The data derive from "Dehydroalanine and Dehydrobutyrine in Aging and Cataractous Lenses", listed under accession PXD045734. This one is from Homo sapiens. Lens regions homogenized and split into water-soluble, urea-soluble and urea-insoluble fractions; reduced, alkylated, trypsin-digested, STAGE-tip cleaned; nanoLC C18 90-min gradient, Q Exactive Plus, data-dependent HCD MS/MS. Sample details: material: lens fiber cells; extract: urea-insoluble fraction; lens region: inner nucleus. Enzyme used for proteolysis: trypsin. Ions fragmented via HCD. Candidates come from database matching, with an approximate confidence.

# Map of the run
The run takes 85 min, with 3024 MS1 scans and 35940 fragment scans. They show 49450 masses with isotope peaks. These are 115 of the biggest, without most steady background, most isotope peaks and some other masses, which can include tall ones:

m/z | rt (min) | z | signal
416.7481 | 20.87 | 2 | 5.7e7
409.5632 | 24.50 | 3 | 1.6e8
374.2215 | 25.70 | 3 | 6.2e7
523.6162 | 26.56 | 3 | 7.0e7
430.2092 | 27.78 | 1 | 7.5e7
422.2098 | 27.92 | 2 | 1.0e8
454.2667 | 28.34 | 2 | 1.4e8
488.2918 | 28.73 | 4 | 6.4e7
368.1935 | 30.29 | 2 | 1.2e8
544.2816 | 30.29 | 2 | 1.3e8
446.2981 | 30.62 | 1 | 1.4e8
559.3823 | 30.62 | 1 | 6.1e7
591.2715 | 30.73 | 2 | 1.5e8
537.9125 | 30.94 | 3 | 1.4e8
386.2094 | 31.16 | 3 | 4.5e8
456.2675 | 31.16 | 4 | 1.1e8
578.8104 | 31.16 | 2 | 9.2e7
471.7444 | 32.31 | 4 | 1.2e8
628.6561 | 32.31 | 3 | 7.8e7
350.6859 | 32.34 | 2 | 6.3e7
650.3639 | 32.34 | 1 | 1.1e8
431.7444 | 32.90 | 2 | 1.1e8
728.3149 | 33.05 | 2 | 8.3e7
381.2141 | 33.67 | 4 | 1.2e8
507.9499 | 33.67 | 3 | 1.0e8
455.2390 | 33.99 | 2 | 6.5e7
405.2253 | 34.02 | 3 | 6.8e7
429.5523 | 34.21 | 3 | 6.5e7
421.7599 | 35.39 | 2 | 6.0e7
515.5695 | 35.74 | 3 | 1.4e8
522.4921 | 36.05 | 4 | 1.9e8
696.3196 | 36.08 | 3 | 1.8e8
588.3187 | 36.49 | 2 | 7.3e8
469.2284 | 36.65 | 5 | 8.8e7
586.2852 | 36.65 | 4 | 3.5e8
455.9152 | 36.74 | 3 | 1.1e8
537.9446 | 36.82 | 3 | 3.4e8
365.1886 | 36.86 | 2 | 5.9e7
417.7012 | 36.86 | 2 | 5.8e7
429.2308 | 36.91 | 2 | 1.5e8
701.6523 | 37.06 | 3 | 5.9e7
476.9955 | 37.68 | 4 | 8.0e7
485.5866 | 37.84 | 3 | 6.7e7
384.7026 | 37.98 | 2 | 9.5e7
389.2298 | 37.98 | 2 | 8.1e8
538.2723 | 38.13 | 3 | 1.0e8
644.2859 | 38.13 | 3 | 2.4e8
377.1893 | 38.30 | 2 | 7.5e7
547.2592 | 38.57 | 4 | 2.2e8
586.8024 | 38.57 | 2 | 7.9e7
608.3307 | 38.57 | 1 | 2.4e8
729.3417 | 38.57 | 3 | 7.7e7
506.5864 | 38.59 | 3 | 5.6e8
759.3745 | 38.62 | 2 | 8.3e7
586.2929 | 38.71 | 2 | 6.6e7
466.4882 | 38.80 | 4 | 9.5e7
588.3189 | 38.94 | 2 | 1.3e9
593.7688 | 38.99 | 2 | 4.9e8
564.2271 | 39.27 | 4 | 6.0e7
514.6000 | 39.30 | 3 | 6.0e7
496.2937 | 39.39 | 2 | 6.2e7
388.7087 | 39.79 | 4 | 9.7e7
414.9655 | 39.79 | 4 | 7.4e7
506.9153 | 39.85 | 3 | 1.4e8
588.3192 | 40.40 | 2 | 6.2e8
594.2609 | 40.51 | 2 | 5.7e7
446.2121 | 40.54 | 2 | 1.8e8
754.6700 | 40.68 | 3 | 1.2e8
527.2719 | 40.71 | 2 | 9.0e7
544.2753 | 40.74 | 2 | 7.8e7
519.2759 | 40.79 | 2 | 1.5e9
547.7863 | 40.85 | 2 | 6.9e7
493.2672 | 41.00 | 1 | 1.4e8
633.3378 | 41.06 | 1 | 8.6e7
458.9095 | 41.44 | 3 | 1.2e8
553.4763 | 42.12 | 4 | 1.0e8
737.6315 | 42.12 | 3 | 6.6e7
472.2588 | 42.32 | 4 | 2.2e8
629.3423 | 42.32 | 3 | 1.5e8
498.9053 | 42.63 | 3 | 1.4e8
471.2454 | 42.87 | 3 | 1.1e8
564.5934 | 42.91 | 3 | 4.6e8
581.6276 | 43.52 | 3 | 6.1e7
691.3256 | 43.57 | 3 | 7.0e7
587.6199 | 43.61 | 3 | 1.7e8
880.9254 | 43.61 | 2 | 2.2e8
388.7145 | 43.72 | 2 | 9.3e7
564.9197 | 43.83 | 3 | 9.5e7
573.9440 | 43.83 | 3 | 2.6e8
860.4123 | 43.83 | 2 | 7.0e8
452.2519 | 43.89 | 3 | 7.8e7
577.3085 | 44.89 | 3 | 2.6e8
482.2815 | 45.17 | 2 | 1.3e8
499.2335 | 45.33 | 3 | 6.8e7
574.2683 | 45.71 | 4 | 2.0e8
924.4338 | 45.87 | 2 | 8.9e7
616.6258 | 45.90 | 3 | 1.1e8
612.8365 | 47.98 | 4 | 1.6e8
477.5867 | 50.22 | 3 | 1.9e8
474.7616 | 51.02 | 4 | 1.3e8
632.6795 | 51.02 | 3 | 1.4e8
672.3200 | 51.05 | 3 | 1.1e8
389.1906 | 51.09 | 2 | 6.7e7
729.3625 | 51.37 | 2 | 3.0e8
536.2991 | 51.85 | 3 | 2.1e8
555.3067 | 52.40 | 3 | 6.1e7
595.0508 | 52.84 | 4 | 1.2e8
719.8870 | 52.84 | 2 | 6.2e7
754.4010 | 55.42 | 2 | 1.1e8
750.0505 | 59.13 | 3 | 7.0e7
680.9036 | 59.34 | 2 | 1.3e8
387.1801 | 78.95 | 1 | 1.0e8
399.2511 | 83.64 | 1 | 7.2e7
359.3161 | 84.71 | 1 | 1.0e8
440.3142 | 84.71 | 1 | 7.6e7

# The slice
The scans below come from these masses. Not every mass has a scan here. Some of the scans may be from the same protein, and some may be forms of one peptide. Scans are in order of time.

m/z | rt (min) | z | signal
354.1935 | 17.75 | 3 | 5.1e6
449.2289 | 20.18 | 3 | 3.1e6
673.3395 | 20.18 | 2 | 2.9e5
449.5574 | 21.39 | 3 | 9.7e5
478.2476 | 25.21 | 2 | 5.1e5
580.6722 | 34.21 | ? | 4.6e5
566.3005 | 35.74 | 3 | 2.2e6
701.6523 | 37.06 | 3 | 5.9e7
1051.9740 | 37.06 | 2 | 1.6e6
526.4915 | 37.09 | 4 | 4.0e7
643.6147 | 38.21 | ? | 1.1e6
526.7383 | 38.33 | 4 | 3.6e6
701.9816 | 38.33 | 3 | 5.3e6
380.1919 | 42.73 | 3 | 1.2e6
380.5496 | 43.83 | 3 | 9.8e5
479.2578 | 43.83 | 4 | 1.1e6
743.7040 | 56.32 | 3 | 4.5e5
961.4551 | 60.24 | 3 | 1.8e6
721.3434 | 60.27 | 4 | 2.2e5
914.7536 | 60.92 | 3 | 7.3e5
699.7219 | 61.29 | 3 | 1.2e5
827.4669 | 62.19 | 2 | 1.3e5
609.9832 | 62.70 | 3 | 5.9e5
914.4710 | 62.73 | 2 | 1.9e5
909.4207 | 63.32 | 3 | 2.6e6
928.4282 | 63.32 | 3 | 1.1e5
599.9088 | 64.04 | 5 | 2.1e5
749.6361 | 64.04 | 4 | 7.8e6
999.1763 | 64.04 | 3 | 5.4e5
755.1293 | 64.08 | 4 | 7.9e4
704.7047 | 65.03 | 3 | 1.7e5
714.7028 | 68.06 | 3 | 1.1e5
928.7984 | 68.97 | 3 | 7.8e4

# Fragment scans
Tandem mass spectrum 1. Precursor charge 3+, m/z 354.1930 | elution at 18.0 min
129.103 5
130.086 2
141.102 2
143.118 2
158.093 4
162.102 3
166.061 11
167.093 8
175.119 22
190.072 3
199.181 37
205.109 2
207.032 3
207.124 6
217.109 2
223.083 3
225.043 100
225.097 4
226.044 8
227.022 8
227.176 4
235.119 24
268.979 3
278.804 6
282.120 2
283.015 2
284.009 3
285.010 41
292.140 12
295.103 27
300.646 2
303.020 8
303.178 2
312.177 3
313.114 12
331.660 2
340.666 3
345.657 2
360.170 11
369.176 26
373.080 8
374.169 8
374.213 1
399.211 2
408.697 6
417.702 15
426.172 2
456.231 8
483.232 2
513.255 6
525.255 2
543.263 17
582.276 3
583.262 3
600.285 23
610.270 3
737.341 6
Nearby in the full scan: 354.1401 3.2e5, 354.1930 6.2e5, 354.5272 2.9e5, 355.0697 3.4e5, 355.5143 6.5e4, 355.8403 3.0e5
Candidate: LIPHSGSH[Carbamidomethyl]R, 40%; alternatively LIPH[Carbamidomethyl]SGSHR, 10%
These differ only in where the modification sits.
Assignments (top candidate): {"158.093": "y1-NH3+", "175.119": "y1+", "199.181": "a2+", "227.176": "b2+", "278.804": "y7+++", "282.120": "internal HSG", "300.646": "y5++", "303.178": "b6++", "360.170": "y6-H2O++", "369.176": "y6++", "408.697": "y7-H2O++", "417.702": "y7++", "426.172": "internal SGSH[Carbamidomethyl]", "456.231": "y3+", "513.255": "y4+", "582.276": "y5-H2O+", "583.262": "y5-NH3+", "600.285": "y5+", "737.341": "y6+"}

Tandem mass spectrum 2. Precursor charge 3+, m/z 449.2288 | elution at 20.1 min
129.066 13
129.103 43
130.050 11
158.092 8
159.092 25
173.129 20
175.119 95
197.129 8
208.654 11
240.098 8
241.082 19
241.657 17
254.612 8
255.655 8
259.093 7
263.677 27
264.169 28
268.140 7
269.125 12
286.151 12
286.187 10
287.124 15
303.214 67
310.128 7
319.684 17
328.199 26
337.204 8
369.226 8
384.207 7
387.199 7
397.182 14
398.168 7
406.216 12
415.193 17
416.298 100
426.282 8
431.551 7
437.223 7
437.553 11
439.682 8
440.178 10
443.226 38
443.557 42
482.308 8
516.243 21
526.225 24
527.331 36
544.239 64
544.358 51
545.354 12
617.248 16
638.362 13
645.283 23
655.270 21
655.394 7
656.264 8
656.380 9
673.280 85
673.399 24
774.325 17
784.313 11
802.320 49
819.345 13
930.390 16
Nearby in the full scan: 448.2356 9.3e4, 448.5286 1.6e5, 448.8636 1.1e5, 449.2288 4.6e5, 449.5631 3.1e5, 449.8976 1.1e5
Candidate: EREEEEQLKR, 99%
Assignments: {"158.092": "y1-NH3+", "175.119": "y1+", "208.654": "y3++", "241.082": "internal EE-H2O", "259.093": "internal EE", "264.169": "y4-NH3++", "268.140": "b2-H2O+", "269.125": "b2-NH3+", "286.151": "b2+", "286.187": "y2-NH3+", "303.214": "y2+", "328.199": "y5-H2O++", "337.204": "y5++", "387.199": "a3+", "397.182": "b3-H2O+", "398.168": "b3-NH3+", "406.216": "y9+++", "415.193": "b3+", "416.298": "y3+", "443.226": "precursor-H2O+++", "443.557": "precursor-NH3+++", "516.243": "a4+", "526.225": "b4-H2O+", "527.331": "y4-NH3+", "544.239": "b4+", "544.358": "y4+", "645.283": "a5+", "655.270": "b5-H2O+", "655.394": "y5-H2O+", "656.380": "y5-NH3+", "673.280": "b5+", "673.399": "y5+", "774.325": "a6+", "784.313": "b6-H2O+", "802.320": "b6+", "930.390": "b7+"}

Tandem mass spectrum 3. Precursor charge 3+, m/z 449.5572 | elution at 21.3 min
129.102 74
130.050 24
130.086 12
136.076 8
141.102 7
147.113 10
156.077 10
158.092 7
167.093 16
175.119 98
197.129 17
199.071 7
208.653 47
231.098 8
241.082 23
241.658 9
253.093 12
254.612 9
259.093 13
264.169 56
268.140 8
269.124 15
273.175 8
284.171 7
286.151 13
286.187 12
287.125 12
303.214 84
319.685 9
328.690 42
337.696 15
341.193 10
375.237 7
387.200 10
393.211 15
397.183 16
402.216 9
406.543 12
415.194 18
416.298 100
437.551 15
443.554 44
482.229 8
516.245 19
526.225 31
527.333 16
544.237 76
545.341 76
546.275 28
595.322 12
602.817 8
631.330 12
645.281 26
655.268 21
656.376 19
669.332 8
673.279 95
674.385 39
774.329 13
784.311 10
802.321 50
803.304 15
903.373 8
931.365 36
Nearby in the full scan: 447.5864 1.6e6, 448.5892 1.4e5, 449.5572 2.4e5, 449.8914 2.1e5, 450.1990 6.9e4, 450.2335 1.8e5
Against scan 2, this peptide measures about 0.99 Da heavier. Recurring here: that scan's b3+, b4+, b5+, b6+, y1+, y2+, y3+ and y3++. Moved by the same mass, divided by the ion's charge: that scan's b7+ to 931.365, y4+ to 545.341, y5+ to 674.385, y5++ to 337.696, y9+++ to 406.543.
Candidate: EREEEEQ[Deamidated]LKR, 99%
Assignments: {"158.092": "y1-NH3+", "175.119": "y1+", "208.653": "y3++", "231.098": "internal EE-CO", "241.082": "internal EE-H2O", "259.093": "internal EE", "268.140": "b2-H2O+", "269.124": "b2-NH3+", "273.175": "y4++", "286.151": "b2+", "286.187": "y2-NH3+", "303.214": "y2+", "328.690": "y5-H2O++", "337.696": "y5++", "387.200": "a3+", "393.211": "y6-H2O++", "397.183": "b3-H2O+", "402.216": "y6++", "406.543": "y9+++", "415.194": "b3+", "416.298": "y3+", "443.554": "precursor-H2O+++", "516.245": "a4+", "526.225": "b4-H2O+", "527.333": "y4-H2O+", "544.237": "b4+", "545.341": "y4+", "645.281": "a5+", "655.268": "b5-H2O+", "656.376": "y5-H2O+", "673.279": "b5+", "674.385": "y5+", "774.329": "a6+", "784.311": "b6-H2O+", "802.321": "b6+", "903.373": "a7+", "931.365": "b7+"}

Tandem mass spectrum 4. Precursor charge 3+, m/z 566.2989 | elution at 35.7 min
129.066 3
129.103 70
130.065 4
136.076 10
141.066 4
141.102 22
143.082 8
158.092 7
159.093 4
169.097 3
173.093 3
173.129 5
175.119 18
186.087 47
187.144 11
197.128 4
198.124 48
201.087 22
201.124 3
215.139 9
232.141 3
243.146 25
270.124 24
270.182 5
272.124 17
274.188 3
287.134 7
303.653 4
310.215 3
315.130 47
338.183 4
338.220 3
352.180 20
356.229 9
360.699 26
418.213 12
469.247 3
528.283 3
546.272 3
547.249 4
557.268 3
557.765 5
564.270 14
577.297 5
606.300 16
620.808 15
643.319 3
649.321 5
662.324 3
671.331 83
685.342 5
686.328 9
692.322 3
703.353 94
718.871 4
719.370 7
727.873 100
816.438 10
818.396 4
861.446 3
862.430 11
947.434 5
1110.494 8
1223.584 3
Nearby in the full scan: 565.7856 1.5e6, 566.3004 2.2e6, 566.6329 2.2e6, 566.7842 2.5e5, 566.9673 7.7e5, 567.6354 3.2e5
Candidate: GK[Carbamidomethyl]ITLYEDRGFQGR, 45%; alternatively [Carbamidomethyl]-GKITLYEDRGFQGR, 25%
These differ only in where the modification sits.
Assignments (top candidate): {"136.076": "imm Y", "158.092": "y1-NH3+", "175.119": "y1+", "186.087": "internal QG", "187.144": "internal IT-CO", "197.128": "internal IT-H2O", "215.139": "internal IT", "232.141": "y2+", "243.146": "b2+", "338.220": "b3-H2O+", "356.229": "b3+", "360.699": "y6++", "418.213": "y7++", "564.270": "y9++", "620.808": "y10++", "662.324": "y11-H2O++", "671.331": "y11++", "718.871": "y12-H2O++", "719.370": "y12-H2O++ isotope", "727.873": "y12++", "818.396": "y7-NH3+", "947.434": "y8-NH3+", "1110.494": "y9-NH3+", "1223.584": "y10-NH3+"}

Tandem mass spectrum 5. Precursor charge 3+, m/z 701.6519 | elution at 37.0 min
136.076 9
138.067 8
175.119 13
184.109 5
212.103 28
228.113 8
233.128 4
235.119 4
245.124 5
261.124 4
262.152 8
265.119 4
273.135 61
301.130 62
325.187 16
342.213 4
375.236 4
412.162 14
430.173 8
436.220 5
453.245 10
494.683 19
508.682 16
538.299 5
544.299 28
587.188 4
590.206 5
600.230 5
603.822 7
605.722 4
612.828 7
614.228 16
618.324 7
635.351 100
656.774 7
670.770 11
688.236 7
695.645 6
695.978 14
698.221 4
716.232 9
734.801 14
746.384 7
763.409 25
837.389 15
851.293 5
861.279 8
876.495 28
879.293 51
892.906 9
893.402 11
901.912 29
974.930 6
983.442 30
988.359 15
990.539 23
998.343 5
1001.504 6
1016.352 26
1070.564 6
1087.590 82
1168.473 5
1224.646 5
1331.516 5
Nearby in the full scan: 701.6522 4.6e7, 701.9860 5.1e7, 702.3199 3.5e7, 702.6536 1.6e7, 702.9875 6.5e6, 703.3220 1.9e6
Candidate: HYEC[Carbamidomethyl]SSDHPNLQPYLSR, 99%
Assignments: {"136.076": "imm Y", "175.119": "y1+", "184.109": "internal PN-CO", "212.103": "internal PN", "233.128": "internal PY-CO", "235.119": "internal HP", "245.124": "y2-NH3+", "261.124": "internal PY", "262.152": "y2+", "273.135": "a2+", "301.130": "b2+", "325.187": "internal PNL", "375.236": "y3+", "412.162": "b3-H2O+", "430.173": "b3+", "453.245": "internal PNLQ", "508.682": "b8++", "538.299": "y4+", "544.299": "y9++", "590.206": "b4+", "603.822": "y10-H2O++", "612.828": "y10++", "614.228": "b10++", "618.324": "y5-NH3+", "635.351": "y5+", "670.770": "b11++", "695.645": "precursor-H2O+++", "695.978": "precursor-NH3+++", "734.801": "b12++", "746.384": "y6-NH3+", "763.409": "y6+", "837.389": "y14++", "861.279": "b7-H2O+", "876.495": "y7+", "879.293": "b7+", "892.906": "y15-H2O++", "893.402": "y15-NH3++", "901.912": "y15++", "974.930": "y16-NH3++", "983.442": "y16++", "988.359": "a8+", "990.539": "y8+", "998.343": "b8-H2O+", "1016.352": "b8+", "1070.564": "y9-NH3+", "1087.590": "y9+", "1224.646": "y10+"}

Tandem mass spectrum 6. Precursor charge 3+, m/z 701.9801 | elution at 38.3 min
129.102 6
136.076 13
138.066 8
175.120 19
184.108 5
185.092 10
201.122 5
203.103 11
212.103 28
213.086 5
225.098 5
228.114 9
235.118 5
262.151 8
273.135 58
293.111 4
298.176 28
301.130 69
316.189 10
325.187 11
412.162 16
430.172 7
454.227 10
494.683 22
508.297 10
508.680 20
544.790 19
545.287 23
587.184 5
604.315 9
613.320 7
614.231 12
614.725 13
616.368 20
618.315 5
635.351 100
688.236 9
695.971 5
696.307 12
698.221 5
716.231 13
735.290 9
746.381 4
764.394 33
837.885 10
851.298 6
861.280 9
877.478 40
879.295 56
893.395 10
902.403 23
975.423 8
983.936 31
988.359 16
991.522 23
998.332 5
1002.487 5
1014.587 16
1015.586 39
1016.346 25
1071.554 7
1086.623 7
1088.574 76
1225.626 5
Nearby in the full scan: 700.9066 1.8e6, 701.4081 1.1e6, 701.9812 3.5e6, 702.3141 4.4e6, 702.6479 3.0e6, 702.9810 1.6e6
Against scan 5, the neutral mass is about 0.98 Da heavier. Shared peaks include scan 5's b3+, b7+, b8+, b8++, b10++, y1+, y2+ and y5+. Moved by the same mass, divided by the ion's charge: that scan's b12++ to 735.290, y6+ to 764.394, y7+ to 877.478, y8+ to 991.522, y9+ to 1088.574.
Candidate: HYEC[Carbamidomethyl]SSDHPNLQ[Deamidated]PYLSR, 99%
Assignments: {"136.076": "imm Y", "175.120": "y1+", "184.108": "internal PN-CO", "201.122": "internal LS", "212.103": "internal PN", "235.118": "internal HP", "262.151": "y2+", "273.135": "a2+", "293.111": "internal YE", "301.130": "b2+", "325.187": "internal PNL", "412.162": "b3-H2O+", "430.172": "b3+", "454.227": "internal PNLQ[Deamidated]", "508.680": "b8++", "544.790": "y9++", "604.315": "y10-H2O++", "613.320": "y10++", "614.231": "b10++", "635.351": "y5+", "695.971": "precursor-H2O+++", "696.307": "precursor-NH3+++", "735.290": "b12++", "746.381": "y6-H2O+", "764.394": "y6+", "837.885": "y14++", "851.298": "a7+", "861.280": "b7-H2O+", "877.478": "y7+", "879.295": "b7+", "893.395": "y15-H2O++", "902.403": "y15++", "975.423": "y16-NH3++", "983.936": "y16++", "988.359": "a8+", "991.522": "y8+", "1016.346": "b8+", "1071.554": "y9-NH3+", "1088.574": "y9+", "1225.626": "y10+"}

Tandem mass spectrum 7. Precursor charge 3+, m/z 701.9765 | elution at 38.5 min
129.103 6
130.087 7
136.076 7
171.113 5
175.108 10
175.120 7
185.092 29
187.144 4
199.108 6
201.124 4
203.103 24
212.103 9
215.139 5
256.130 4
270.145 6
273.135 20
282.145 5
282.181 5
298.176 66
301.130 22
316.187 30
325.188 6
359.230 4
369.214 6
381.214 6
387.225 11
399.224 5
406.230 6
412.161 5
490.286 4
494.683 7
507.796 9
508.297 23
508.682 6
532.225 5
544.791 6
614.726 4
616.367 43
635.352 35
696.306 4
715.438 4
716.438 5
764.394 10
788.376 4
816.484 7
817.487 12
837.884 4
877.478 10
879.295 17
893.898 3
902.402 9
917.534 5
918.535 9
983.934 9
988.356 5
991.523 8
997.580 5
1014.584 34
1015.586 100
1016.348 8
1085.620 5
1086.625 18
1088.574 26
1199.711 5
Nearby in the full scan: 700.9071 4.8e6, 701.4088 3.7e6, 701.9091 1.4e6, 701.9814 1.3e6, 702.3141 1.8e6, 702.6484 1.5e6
The same precursor as scan 6 and at about the same time. Shared peaks include scan 6's y6+, y7+, y8+, y9+, y9++, y14++, y15++ and y16++.
Candidate: HYEC[Carbamidomethyl]SSDHPNLQ[Deamidated]PYLSR, 99%
Assignments: {"136.076": "imm Y", "175.120": "y1+", "273.135": "a2+", "301.130": "b2+", "325.188": "internal PNL", "412.161": "b3-H2O+", "508.682": "b8++", "544.791": "y9++", "635.352": "y5+", "696.306": "precursor-NH3+++", "764.394": "y6+", "837.884": "y14++", "877.478": "y7+", "879.295": "b7+", "893.898": "y15-NH3++", "902.402": "y15++", "983.934": "y16++", "988.356": "a8+", "991.523": "y8+", "1016.348": "b8+", "1088.574": "y9+"}

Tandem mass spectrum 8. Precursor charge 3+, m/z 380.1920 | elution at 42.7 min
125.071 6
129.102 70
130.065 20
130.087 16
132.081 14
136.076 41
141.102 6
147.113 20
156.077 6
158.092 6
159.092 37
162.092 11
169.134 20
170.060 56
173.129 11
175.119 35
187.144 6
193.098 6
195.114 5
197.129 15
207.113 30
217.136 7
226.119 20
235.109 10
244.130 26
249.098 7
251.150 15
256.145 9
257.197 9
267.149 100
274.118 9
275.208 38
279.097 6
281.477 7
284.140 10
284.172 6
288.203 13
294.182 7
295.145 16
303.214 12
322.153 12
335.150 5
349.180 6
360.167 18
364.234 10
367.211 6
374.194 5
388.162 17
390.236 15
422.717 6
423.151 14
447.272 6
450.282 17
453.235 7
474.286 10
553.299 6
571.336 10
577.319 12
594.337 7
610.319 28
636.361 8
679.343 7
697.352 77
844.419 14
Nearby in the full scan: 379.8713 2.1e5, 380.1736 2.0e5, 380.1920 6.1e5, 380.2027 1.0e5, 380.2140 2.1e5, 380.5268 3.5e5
Candidate: FFFSGYDKK, 99%
Assignments: {"129.102": "y1-H2O+", "130.087": "y1-NH3+", "136.076": "imm Y", "147.113": "y1+", "257.197": "y2-H2O+", "267.149": "a2+", "275.208": "y2+", "295.145": "b2+", "349.180": "y6++", "390.236": "y3+", "422.717": "y7++", "423.151": "internal SGYD", "553.299": "y4+", "610.319": "y5+", "679.343": "y6-H2O+", "697.352": "y6+", "844.419": "y7+"}

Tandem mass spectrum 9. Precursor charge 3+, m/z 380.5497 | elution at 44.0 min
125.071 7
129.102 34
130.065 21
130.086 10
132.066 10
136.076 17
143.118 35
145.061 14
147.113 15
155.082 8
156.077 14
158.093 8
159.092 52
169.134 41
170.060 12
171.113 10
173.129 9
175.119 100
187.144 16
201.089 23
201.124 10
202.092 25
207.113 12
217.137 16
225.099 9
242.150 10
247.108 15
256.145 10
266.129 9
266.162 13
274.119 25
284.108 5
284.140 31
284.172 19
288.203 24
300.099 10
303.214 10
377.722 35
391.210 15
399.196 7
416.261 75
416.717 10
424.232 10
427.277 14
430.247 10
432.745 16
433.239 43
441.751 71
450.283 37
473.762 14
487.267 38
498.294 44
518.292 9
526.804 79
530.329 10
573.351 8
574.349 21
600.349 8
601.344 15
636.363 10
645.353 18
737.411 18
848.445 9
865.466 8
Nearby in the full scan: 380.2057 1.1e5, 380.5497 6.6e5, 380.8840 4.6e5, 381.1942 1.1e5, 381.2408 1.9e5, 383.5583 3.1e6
Candidate: SGLQYFLRR, 99%
Assignments: {"136.076": "imm Y", "145.061": "b2+", "158.093": "y1-NH3+", "175.119": "y1+", "377.722": "y5++", "427.277": "y3-NH3+", "433.239": "y6-NH3++", "441.751": "y6++", "498.294": "y7++", "518.292": "y8-NH3++", "526.804": "y8++", "574.349": "y4-NH3+", "737.411": "y5-NH3+", "865.466": "y6-NH3+"}

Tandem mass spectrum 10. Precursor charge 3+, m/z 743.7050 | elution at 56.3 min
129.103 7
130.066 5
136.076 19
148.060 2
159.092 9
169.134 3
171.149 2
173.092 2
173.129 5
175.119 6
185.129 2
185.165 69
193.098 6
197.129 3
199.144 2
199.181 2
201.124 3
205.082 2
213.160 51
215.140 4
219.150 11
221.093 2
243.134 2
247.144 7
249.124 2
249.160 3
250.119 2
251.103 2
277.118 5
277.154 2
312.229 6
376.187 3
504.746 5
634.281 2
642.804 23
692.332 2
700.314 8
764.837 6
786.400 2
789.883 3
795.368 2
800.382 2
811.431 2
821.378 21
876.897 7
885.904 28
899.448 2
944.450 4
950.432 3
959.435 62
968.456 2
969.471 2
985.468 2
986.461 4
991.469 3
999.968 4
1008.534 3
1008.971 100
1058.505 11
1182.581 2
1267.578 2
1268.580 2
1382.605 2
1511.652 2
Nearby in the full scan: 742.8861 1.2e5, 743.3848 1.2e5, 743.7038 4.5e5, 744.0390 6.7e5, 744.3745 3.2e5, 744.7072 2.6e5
Candidate: LVVEC[Carbamidomethyl]VMN[Deamidated]NVTC[Carbamidomethyl]TRIYEK, 20%; alternatively LVVEC[Carbamidomethyl]VMNN[Deamidated]VTC[Carbamidomethyl]TRIYEK, 15%
These differ only in where the modification sits.
Assignments (top candidate): {"129.103": "y1-H2O+", "130.066": "y2-NH3++", "136.076": "imm Y", "171.149": "internal VV-CO", "173.129": "internal VT-CO", "185.165": "a2+", "199.144": "internal VV", "201.124": "internal VT", "213.160": "b2+", "249.160": "internal IY-CO", "277.154": "internal IY", "312.229": "b3+", "885.904": "y14-H2O++", "950.432": "y15-H2O++", "959.435": "y15++", "968.456": "b16-H2O++", "969.471": "y7+", "999.968": "y16-H2O++", "1008.971": "y16++", "1058.505": "y17++"}

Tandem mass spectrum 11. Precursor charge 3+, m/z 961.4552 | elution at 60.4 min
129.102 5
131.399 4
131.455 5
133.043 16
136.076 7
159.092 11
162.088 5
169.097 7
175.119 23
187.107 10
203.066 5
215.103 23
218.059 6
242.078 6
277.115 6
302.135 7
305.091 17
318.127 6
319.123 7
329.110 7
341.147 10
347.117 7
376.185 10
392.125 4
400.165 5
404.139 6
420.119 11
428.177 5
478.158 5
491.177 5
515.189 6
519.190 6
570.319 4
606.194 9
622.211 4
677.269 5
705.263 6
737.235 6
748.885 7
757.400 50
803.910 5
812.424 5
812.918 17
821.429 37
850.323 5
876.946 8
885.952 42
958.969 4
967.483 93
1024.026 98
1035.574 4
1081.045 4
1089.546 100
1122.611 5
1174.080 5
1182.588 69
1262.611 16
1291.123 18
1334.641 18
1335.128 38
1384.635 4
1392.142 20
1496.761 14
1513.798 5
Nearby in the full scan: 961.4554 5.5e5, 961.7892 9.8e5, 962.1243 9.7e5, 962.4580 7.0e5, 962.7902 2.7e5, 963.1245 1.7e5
Candidate: VDSGC[Carbamidomethyl]WMLYEQPNYSGLQYFLRR, 99%
Assignments: {"133.043": "imm C(cam)", "136.076": "imm Y", "159.092": "imm W", "175.119": "y1+", "187.107": "a2+", "203.066": "internal DS", "215.103": "b2+", "218.059": "internal GC[Carbamidomethyl]", "302.135": "b3+", "305.091": "internal SGC[Carbamidomethyl]", "318.127": "internal WM", "319.123": "internal C[Carbamidomethyl]W-CO", "341.147": "b4-H2O+", "347.117": "internal C[Carbamidomethyl]W", "404.139": "internal GC[Carbamidomethyl]W", "420.119": "internal DSGC[Carbamidomethyl]", "478.158": "internal C[Carbamidomethyl]WM", "519.190": "b5+", "570.319": "y9++", "677.269": "a6+", "705.263": "b6+", "748.885": "y12-NH3++", "757.400": "y12++", "812.424": "y13-H2O++", "812.918": "y13-NH3++", "821.429": "y13++", "876.946": "y14-H2O++", "885.952": "y14++", "958.969": "y15-NH3++", "967.483": "y15++", "1024.026": "y16++", "1035.574": "y8-NH3+", "1089.546": "y17++", "1122.611": "y9-NH3+", "1174.080": "y18-NH3++", "1182.588": "y18++", "1262.611": "y19++", "1291.123": "y20++", "1334.641": "y21++", "1392.142": "y22++", "1496.761": "y12-NH3+", "1513.798": "y12+"}

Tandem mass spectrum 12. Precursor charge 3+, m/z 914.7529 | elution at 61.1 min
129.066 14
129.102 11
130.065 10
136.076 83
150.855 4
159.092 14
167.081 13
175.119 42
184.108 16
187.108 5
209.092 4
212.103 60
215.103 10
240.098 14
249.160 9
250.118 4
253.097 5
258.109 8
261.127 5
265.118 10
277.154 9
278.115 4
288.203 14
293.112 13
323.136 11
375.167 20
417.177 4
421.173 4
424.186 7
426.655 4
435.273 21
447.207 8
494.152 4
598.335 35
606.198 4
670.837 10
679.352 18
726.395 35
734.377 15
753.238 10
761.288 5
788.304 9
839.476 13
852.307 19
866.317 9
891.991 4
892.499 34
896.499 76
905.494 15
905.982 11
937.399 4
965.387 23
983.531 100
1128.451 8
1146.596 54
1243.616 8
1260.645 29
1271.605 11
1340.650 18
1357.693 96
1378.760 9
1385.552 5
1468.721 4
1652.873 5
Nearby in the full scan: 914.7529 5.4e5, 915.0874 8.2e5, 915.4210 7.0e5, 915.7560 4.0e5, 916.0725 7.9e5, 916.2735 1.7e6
Candidate: VDSGC[Carbamidomethyl]WM[Oxidation]LYEQPNYSGLQYFLR, 99%
Assignments: {"136.076": "imm Y", "159.092": "imm W", "175.119": "y1+", "184.108": "internal PN-CO", "187.108": "a2+", "212.103": "internal PN", "215.103": "b2+", "240.098": "internal EQ-H2O", "249.160": "internal LY-CO", "250.118": "internal NY-CO", "258.109": "internal EQ", "261.127": "internal M[Oxidation]L", "265.118": "internal YE-CO", "277.154": "internal LY", "278.115": "internal NY", "288.203": "y2+", "293.112": "internal YE", "375.167": "internal PNY", "421.173": "internal YEQ", "435.273": "y3+", "447.207": "internal WM[Oxidation]L", "494.152": "internal C[Carbamidomethyl]WM[Oxidation]", "598.335": "y4+", "670.837": "y11-NH3++", "679.352": "y11++", "726.395": "y5+", "734.377": "y12-H2O++", "788.304": "b7-CH4SO+", "839.476": "y6+", "852.307": "b7+", "896.499": "y7+", "965.387": "b8+", "983.531": "y8+", "1128.451": "b9+", "1146.596": "y9+", "1243.616": "y10-NH3+", "1260.645": "y10+", "1357.693": "y11+", "1385.552": "b11+", "1468.721": "y12-NH3+"}

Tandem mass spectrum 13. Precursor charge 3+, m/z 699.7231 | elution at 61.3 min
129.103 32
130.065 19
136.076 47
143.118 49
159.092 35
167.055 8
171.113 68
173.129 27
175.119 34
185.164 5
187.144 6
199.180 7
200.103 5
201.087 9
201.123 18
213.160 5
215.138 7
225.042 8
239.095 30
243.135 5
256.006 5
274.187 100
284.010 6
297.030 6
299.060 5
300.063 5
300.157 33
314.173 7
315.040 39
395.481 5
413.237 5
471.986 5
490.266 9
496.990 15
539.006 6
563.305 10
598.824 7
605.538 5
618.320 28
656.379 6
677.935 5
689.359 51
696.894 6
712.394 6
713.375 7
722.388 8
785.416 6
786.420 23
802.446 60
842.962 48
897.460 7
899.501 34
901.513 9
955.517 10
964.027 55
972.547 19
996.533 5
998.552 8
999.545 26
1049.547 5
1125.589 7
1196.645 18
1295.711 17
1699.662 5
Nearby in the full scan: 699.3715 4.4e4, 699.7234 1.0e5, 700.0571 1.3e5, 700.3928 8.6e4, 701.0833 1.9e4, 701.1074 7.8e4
Candidate: VAQ[Deamidated]LLERWQAVLAQTDVR, 99%
Assignments: {"143.118": "a2+", "159.092": "imm W", "171.113": "b2+", "175.119": "y1+", "185.164": "internal VL-CO", "200.103": "internal QA", "201.087": "internal AQ[Deamidated]", "213.160": "internal VL", "215.138": "internal Q[Deamidated]L-CO", "243.135": "internal Q[Deamidated]L", "274.187": "y2+", "300.157": "b3+", "314.173": "internal AQ[Deamidated]L", "413.237": "b4+", "490.266": "y4+", "563.305": "b9++", "598.824": "b10++", "618.320": "y5+", "689.359": "y6+", "785.416": "y7-NH3+", "786.420": "y13++", "802.446": "y7+", "842.962": "y14++", "899.501": "y15++", "901.513": "y8+", "955.517": "y9-NH3+", "964.027": "y16++", "972.547": "y9+", "999.545": "y17++", "1196.645": "b10+", "1295.711": "b11+"}

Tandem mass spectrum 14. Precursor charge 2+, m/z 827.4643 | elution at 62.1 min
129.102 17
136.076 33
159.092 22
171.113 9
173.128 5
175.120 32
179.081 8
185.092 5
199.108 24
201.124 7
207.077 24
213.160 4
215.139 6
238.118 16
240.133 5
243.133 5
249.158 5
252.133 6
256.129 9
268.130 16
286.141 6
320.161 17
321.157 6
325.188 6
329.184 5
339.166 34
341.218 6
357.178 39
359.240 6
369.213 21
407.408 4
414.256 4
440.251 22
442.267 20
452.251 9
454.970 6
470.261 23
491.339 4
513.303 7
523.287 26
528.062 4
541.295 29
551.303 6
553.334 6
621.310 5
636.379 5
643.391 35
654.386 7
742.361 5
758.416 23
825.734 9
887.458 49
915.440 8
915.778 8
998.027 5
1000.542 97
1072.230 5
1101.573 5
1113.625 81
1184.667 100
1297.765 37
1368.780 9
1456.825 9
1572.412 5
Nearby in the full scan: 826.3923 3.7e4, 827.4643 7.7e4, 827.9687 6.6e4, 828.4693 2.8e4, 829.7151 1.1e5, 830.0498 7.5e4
Candidate: no reliable match

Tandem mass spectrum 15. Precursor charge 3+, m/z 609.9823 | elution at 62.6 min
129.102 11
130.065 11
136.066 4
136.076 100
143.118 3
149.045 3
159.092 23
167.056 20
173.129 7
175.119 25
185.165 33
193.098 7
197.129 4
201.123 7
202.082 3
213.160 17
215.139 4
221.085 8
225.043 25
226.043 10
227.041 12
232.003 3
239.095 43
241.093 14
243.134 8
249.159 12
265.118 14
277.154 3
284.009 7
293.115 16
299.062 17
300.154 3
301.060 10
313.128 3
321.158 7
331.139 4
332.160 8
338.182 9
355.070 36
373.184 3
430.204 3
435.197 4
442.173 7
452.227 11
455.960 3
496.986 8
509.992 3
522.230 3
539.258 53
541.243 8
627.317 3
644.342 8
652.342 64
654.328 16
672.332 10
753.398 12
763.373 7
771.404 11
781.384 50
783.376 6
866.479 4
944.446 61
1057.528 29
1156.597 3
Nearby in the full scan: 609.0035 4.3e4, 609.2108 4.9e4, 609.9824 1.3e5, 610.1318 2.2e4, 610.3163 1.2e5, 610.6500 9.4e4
Candidate: VLEGSWVLYELSNYR, 99%
Assignments: {"136.076": "imm Y", "159.092": "imm W", "173.129": "internal LS-CO", "175.119": "y1+", "185.165": "a2+", "201.123": "internal LS", "202.082": "internal SN", "213.160": "b2+", "215.139": "internal LE-CO", "243.134": "internal LE", "249.159": "internal LY-CO", "265.118": "internal YE-CO", "277.154": "internal LY", "293.115": "internal YE", "300.154": "internal LEG", "313.128": "internal GSW-H2O", "321.158": "y2-NH3+", "331.139": "internal GSW", "338.182": "y2+", "373.184": "internal SWV", "435.197": "y3-NH3+", "452.227": "y3+", "522.230": "y4-NH3+", "539.258": "y4+", "644.342": "a6+", "652.342": "y5+", "654.328": "b6-H2O+", "672.332": "b6+", "753.398": "b7-H2O+", "763.373": "y6-H2O+", "771.404": "b7+", "781.384": "y6+", "866.479": "b8-H2O+", "944.446": "y7+", "1057.528": "y8+", "1156.597": "y9+"}

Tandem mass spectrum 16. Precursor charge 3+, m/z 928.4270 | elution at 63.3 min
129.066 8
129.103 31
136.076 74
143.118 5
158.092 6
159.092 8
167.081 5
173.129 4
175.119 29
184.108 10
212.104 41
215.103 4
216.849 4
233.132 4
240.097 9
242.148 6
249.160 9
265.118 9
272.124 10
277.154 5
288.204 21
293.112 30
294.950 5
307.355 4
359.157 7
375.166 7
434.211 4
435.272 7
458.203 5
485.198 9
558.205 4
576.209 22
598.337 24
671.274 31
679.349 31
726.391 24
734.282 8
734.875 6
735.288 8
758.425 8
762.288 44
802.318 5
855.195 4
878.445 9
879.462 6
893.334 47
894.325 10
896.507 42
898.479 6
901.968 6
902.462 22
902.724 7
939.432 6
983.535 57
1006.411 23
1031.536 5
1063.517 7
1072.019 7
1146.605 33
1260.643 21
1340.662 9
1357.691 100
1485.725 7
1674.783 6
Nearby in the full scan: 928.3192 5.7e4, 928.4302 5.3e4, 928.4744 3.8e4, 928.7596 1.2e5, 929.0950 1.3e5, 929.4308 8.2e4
Against scan 12, the neutral mass is about 41.02 Da heavier. Recurring here: scan 12's y4+, y5+, y7+, y8+, y9+, y10+, y11+ and y11++. Moved by the same mass: that scan's b7+ to 893.334, b8+ to 1006.411.
Candidate: [Carbamidomethyl]-VDSGC[Carbamidomethyl]WMLYEQPNYSGLQYFLR, 70%
Assignments: {"129.103": "a1+", "136.076": "imm Y", "158.092": "y1-NH3+", "159.092": "imm W", "175.119": "y1+", "184.108": "internal PN-CO", "212.104": "internal PN", "242.148": "internal LQ", "249.160": "internal LY-CO", "265.118": "internal YE-CO", "272.124": "b2+", "277.154": "internal LY", "288.204": "y2+", "293.112": "internal YE", "359.157": "b3+", "375.166": "internal PNY", "435.272": "y3+", "558.205": "b5-H2O+", "576.209": "b5+", "598.337": "y4+", "679.349": "y11++", "726.391": "y5+", "762.288": "b6+", "893.334": "b7+", "896.507": "y7+", "983.535": "y8+", "1006.411": "b8+", "1146.605": "y9+", "1260.643": "y10+", "1340.662": "y11-NH3+", "1357.691": "y11+"}

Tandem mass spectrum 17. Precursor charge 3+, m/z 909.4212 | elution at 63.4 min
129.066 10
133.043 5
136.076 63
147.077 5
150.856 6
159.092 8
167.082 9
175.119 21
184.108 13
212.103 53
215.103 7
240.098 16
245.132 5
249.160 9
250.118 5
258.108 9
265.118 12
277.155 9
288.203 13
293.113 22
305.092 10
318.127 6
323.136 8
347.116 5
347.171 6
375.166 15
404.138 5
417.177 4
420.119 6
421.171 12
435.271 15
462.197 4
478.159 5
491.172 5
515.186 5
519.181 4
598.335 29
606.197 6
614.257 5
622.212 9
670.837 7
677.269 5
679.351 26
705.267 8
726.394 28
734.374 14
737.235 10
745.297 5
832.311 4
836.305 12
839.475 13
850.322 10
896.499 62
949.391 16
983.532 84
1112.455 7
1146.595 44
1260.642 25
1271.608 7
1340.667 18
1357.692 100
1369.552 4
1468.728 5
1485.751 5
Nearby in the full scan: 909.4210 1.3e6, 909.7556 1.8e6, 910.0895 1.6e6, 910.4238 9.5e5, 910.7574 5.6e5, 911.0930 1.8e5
Compared with scan 12, the neutral mass is about 16.00 Da lighter. Shared peaks include scan 12's y5+, y6+, y7+, y8+, y9+, y10+, y11+ and y11++. Shifted by that mass: that scan's b7+ to 836.305, b8+ to 949.391, b9+ to 1112.455, b11+ to 1369.552.
Candidate: VDSGC[Carbamidomethyl]WMLYEQPNYSGLQYFLR, 99%
Assignments: {"133.043": "imm C(cam)", "136.076": "imm Y", "159.092": "imm W", "175.119": "y1+", "184.108": "internal PN-CO", "212.103": "internal PN", "215.103": "b2+", "240.098": "internal EQ-H2O", "245.132": "internal ML", "249.160": "internal LY-CO", "258.108": "internal EQ", "265.118": "internal YE-CO", "277.155": "internal LY", "288.203": "y2+", "293.113": "internal YE", "305.092": "internal SGC[Carbamidomethyl]", "318.127": "internal WM", "347.116": "internal C[Carbamidomethyl]W", "375.166": "internal PNY", "404.138": "internal GC[Carbamidomethyl]W", "420.119": "internal DSGC[Carbamidomethyl]", "421.171": "internal YEQ", "435.271": "y3+", "462.197": "internal PNYS", "478.159": "internal C[Carbamidomethyl]WM", "491.172": "internal SGC[Carbamidomethyl]W", "598.335": "y4+", "670.837": "y11-NH3++", "677.269": "a6+", "679.351": "y11++", "705.267": "b6+", "726.394": "y5+", "734.374": "y12-H2O++", "836.305": "b7+", "839.475": "y6+", "896.499": "y7+", "949.391": "b8+", "983.532": "y8+", "1112.455": "b9+", "1146.595": "y9+", "1260.642": "y10+", "1340.667": "y11-NH3+", "1357.692": "y11+", "1369.552": "b11+", "1468.728": "y12-NH3+", "1485.751": "y12+"}

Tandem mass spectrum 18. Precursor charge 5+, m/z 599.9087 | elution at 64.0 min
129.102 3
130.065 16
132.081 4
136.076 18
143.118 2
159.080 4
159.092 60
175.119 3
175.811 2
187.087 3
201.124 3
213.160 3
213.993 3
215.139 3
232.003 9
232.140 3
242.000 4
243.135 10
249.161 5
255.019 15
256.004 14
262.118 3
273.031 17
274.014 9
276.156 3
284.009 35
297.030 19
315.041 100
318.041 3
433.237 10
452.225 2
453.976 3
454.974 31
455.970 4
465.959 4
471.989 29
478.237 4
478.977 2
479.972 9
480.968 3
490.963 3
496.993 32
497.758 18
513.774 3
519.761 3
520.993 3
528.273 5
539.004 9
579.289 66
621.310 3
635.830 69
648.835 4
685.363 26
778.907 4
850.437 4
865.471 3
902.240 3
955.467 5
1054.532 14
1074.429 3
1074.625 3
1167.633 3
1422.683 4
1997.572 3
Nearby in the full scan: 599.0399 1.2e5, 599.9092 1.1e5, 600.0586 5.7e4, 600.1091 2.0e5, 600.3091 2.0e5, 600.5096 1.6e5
Candidate: FNEIHSLNVLEGSWVLYELSNYRGR, 99%
Assignments: {"136.076": "imm Y", "159.092": "imm W", "175.119": "y1+", "201.124": "internal SL", "213.160": "internal VL", "215.139": "internal EI-CO", "232.140": "y2+", "243.135": "internal EI", "262.118": "b2+", "276.156": "y4++", "433.237": "y7++", "452.225": "internal HSLN", "478.237": "b8++", "497.758": "y8++", "579.289": "y9++", "635.830": "y10++", "648.835": "b11++", "685.363": "y11++", "850.437": "y14++", "865.471": "y7+", "955.467": "b8+", "1054.532": "b9+"}

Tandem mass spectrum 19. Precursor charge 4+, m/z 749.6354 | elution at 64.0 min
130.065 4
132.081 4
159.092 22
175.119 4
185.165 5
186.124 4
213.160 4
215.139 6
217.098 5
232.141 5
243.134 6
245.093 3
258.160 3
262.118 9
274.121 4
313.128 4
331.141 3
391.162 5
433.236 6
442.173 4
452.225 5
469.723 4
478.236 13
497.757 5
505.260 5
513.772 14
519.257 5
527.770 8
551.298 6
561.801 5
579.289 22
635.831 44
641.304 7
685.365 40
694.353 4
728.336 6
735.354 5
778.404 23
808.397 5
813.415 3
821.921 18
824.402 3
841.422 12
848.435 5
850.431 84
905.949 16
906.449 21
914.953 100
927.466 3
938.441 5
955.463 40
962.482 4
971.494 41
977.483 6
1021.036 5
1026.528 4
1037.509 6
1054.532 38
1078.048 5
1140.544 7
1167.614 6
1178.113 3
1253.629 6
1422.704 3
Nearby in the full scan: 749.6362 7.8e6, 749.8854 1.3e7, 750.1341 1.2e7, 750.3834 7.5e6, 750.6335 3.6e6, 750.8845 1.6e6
Same neutral mass as scan 18, at another charge and at about the same time. The peaks in common include that scan's y1+, y2+, y7++, y8++, y9++, y10++, y11++ and y14++.
Candidate: FNEIHSLNVLEGSWVLYELSNYRGR, 99%
Assignments: {"159.092": "imm W", "175.119": "y1+", "185.165": "internal VL-CO", "213.160": "internal VL", "215.139": "internal EI-CO", "232.141": "y2+", "243.134": "internal EI", "245.093": "b2-NH3+", "262.118": "b2+", "274.121": "internal SW", "313.128": "internal GSW-H2O", "331.141": "internal GSW", "391.162": "b3+", "433.236": "y7++", "452.225": "internal HSLN", "469.723": "b8-NH3++", "478.236": "b8++", "497.757": "y8++", "519.257": "b9-NH3++", "527.770": "b9++", "579.289": "y9++", "635.831": "y10++", "641.304": "b5+", "685.365": "y11++", "728.336": "b6+", "735.354": "y6-NH3+", "778.404": "y12++", "813.415": "y13-NH3++", "821.921": "y13++", "841.422": "b7+", "848.435": "y7-NH3+", "850.431": "y14++", "905.949": "y15-H2O++", "906.449": "y15-H2O++ isotope", "914.953": "y15++", "927.466": "a8+", "938.441": "b8-NH3+", "955.463": "b8+", "962.482": "y16-H2O++", "971.494": "y16++", "977.483": "y8-NH3+", "1021.036": "y17++", "1037.509": "b9-NH3+", "1054.532": "b9+", "1078.048": "y18++", "1140.544": "y9-NH3+", "1167.614": "b10+", "1178.113": "y20++", "1253.629": "y10-NH3+", "1422.704": "b13-H2O+"}

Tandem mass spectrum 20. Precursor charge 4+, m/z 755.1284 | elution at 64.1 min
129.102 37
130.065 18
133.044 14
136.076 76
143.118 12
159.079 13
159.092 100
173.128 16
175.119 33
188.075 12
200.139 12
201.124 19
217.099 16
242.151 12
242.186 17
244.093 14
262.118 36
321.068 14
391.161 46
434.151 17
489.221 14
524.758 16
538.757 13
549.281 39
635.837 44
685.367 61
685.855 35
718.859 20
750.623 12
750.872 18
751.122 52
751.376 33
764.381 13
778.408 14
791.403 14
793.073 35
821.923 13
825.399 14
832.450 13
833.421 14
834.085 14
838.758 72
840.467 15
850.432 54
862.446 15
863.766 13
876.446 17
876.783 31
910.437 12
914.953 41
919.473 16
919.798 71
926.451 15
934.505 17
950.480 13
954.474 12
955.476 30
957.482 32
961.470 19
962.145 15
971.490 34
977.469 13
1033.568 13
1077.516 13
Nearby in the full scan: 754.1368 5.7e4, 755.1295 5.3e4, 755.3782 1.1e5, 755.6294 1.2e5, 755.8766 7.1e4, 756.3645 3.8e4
Candidate: unknown

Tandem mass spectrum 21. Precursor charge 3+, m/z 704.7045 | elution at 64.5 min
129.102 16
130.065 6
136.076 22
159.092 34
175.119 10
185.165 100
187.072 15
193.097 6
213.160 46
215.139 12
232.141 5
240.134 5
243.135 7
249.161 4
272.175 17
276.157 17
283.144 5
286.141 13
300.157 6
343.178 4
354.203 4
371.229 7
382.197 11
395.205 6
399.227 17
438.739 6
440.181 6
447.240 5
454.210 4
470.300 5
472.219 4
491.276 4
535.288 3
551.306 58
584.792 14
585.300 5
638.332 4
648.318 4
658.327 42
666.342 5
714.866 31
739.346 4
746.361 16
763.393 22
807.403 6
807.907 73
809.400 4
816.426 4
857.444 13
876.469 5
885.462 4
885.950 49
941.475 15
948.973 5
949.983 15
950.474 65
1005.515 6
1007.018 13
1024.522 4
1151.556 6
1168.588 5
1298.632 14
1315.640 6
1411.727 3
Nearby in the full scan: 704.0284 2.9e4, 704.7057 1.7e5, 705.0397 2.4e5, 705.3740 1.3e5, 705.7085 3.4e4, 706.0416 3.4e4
Candidate: unassigned

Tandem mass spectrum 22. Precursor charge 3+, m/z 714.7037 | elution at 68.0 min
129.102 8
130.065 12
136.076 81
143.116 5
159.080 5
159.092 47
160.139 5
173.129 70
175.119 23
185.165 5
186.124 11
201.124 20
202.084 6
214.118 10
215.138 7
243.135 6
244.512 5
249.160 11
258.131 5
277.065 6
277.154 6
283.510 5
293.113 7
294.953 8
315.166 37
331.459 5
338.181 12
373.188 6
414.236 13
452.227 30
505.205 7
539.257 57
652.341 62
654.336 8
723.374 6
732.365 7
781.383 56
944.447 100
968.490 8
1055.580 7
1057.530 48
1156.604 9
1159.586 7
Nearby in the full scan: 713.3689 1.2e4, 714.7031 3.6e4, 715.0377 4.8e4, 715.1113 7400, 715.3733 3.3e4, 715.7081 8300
Compared with scan 15, this peptide measures about 314.16 Da heavier. Shared peaks include scan 15's y2+, y3+, y4+, y5+, y6+, y7+, y8+ and y9+.
Candidate: SLNVLEGSWVLYELSNYR, 99%
Assignments: {"136.076": "imm Y", "159.092": "imm W", "173.129": "a2+", "175.119": "y1+", "186.124": "internal NV-CO", "201.124": "b2+", "202.084": "internal SN", "214.118": "internal NV", "215.138": "internal LE-CO", "243.135": "internal LE", "249.160": "internal LY-CO", "277.154": "internal LY", "293.113": "internal YE", "315.166": "b3+", "338.181": "y2+", "373.188": "internal SWV", "414.236": "b4+", "452.227": "y3+", "539.257": "y4+", "652.341": "y5+", "781.383": "y6+", "944.447": "y7+", "968.490": "b9-H2O+", "1057.530": "y8+", "1156.604": "y9+"}

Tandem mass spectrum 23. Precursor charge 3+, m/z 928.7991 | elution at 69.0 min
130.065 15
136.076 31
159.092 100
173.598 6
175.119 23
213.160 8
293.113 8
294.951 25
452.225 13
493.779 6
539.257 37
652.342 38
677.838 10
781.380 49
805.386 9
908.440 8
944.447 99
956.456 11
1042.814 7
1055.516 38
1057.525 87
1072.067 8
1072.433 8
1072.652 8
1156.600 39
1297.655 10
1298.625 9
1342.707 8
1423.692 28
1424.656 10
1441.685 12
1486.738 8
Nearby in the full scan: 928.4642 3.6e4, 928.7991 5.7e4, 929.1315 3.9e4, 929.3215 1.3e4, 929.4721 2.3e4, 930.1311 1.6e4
Candidate: FN[Deamidated]EIHSLNVLEGSWVLYELSNYR at M+1, 60%; alternatively FNEIHSLN[Deamidated]VLEGSWVLYELSNYR at M+1, 30%
Assignments (top candidate): {"136.076": "imm Y", "159.092": "imm W", "175.119": "y1+", "213.160": "internal VL", "293.113": "internal YE", "452.225": "y3+", "539.257": "y4+", "652.342": "y5+", "677.838": "b12++", "781.380": "y6+", "805.386": "b14-H2O++", "944.447": "y7+", "956.456": "b8+", "1055.516": "b9+", "1057.525": "y8+", "1156.600": "y9+", "1297.655": "b11+", "1423.692": "b13-H2O+", "1424.656": "b13-NH3+", "1441.685": "b13+", "1486.738": "y12+"}

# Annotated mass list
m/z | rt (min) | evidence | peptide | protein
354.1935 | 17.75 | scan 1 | LIPHSGSH[Carbamidomethyl]R (only a guess) | CRYGD, if the peptide is right
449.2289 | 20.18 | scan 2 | EREEEEQLKR | GJA3
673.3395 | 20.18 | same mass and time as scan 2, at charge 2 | EREEEEQLKR | GJA3
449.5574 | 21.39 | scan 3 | EREEEEQ[Deamidated]LKR | GJA3
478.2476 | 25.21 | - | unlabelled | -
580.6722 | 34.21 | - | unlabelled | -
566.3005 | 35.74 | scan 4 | GK[Carbamidomethyl]ITLYEDRGFQGR (only a guess) | CRYGD, if the peptide is right
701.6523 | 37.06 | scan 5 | HYEC[Carbamidomethyl]SSDHPNLQPYLSR | CRYGD
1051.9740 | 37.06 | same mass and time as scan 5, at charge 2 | HYEC[Carbamidomethyl]SSDHPNLQPYLSR | CRYGD
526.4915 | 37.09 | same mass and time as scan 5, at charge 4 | HYEC[Carbamidomethyl]SSDHPNLQPYLSR | CRYGD
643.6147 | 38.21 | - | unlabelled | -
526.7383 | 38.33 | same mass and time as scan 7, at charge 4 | HYEC[Carbamidomethyl]SSDHPNLQ[Deamidated]PYLSR | CRYGD
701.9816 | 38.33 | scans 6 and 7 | HYEC[Carbamidomethyl]SSDHPNLQ[Deamidated]PYLSR | CRYGD
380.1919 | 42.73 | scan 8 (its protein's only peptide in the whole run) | FFFSGYDKK | CA4 (rests on one peptide)
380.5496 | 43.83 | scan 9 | SGLQYFLRR | CRYGD
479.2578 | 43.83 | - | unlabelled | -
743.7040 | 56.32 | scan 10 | LVVEC[Carbamidomethyl]VMN[Deamidated]NVTC[Carbamidomethyl]TRIYEK (only a guess) | FABP5, if the peptide is right
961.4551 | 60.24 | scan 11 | VDSGC[Carbamidomethyl]WMLYEQPNYSGLQYFLRR | CRYGD
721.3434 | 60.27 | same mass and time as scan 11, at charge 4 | VDSGC[Carbamidomethyl]WMLYEQPNYSGLQYFLRR | CRYGD
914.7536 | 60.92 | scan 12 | VDSGC[Carbamidomethyl]WM[Oxidation]LYEQPNYSGLQYFLR | CRYGD
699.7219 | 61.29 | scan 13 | VAQ[Deamidated]LLERWQAVLAQTDVR | PLEC
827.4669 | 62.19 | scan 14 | unlabelled | -
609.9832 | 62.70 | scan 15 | VLEGSWVLYELSNYR | CRYGD
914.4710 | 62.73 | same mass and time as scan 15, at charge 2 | VLEGSWVLYELSNYR | CRYGD
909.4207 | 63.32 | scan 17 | VDSGC[Carbamidomethyl]WMLYEQPNYSGLQYFLR | CRYGD
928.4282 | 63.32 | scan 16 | [Carbamidomethyl]-VDSGC[Carbamidomethyl]WMLYEQPNYSGLQYFLR (uncertain) | CRYGD, if the peptide is right
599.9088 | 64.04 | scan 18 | FNEIHSLNVLEGSWVLYELSNYRGR | CRYGD
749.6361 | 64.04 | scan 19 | FNEIHSLNVLEGSWVLYELSNYRGR | CRYGD
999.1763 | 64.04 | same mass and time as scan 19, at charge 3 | FNEIHSLNVLEGSWVLYELSNYRGR | CRYGD
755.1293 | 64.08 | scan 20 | unlabelled | -
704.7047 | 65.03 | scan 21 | unlabelled | -
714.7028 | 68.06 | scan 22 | SLNVLEGSWVLYELSNYR | CRYGD
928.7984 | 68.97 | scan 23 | FN[Deamidated]EIHSLNVLEGSWVLYELSNYR at M+1 (uncertain) | CRYGD

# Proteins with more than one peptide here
- Scans 5, 6, 7, 9, 11, 12, 15, 17, 18, 19, 22 and 23: 8 peptides of Gamma-crystallin D (CRYGD, P07320). These scans cover residues 16-32, 38-60 and 118-142 of its 174 residues. Scans 1, 4 and 16 may belong here too.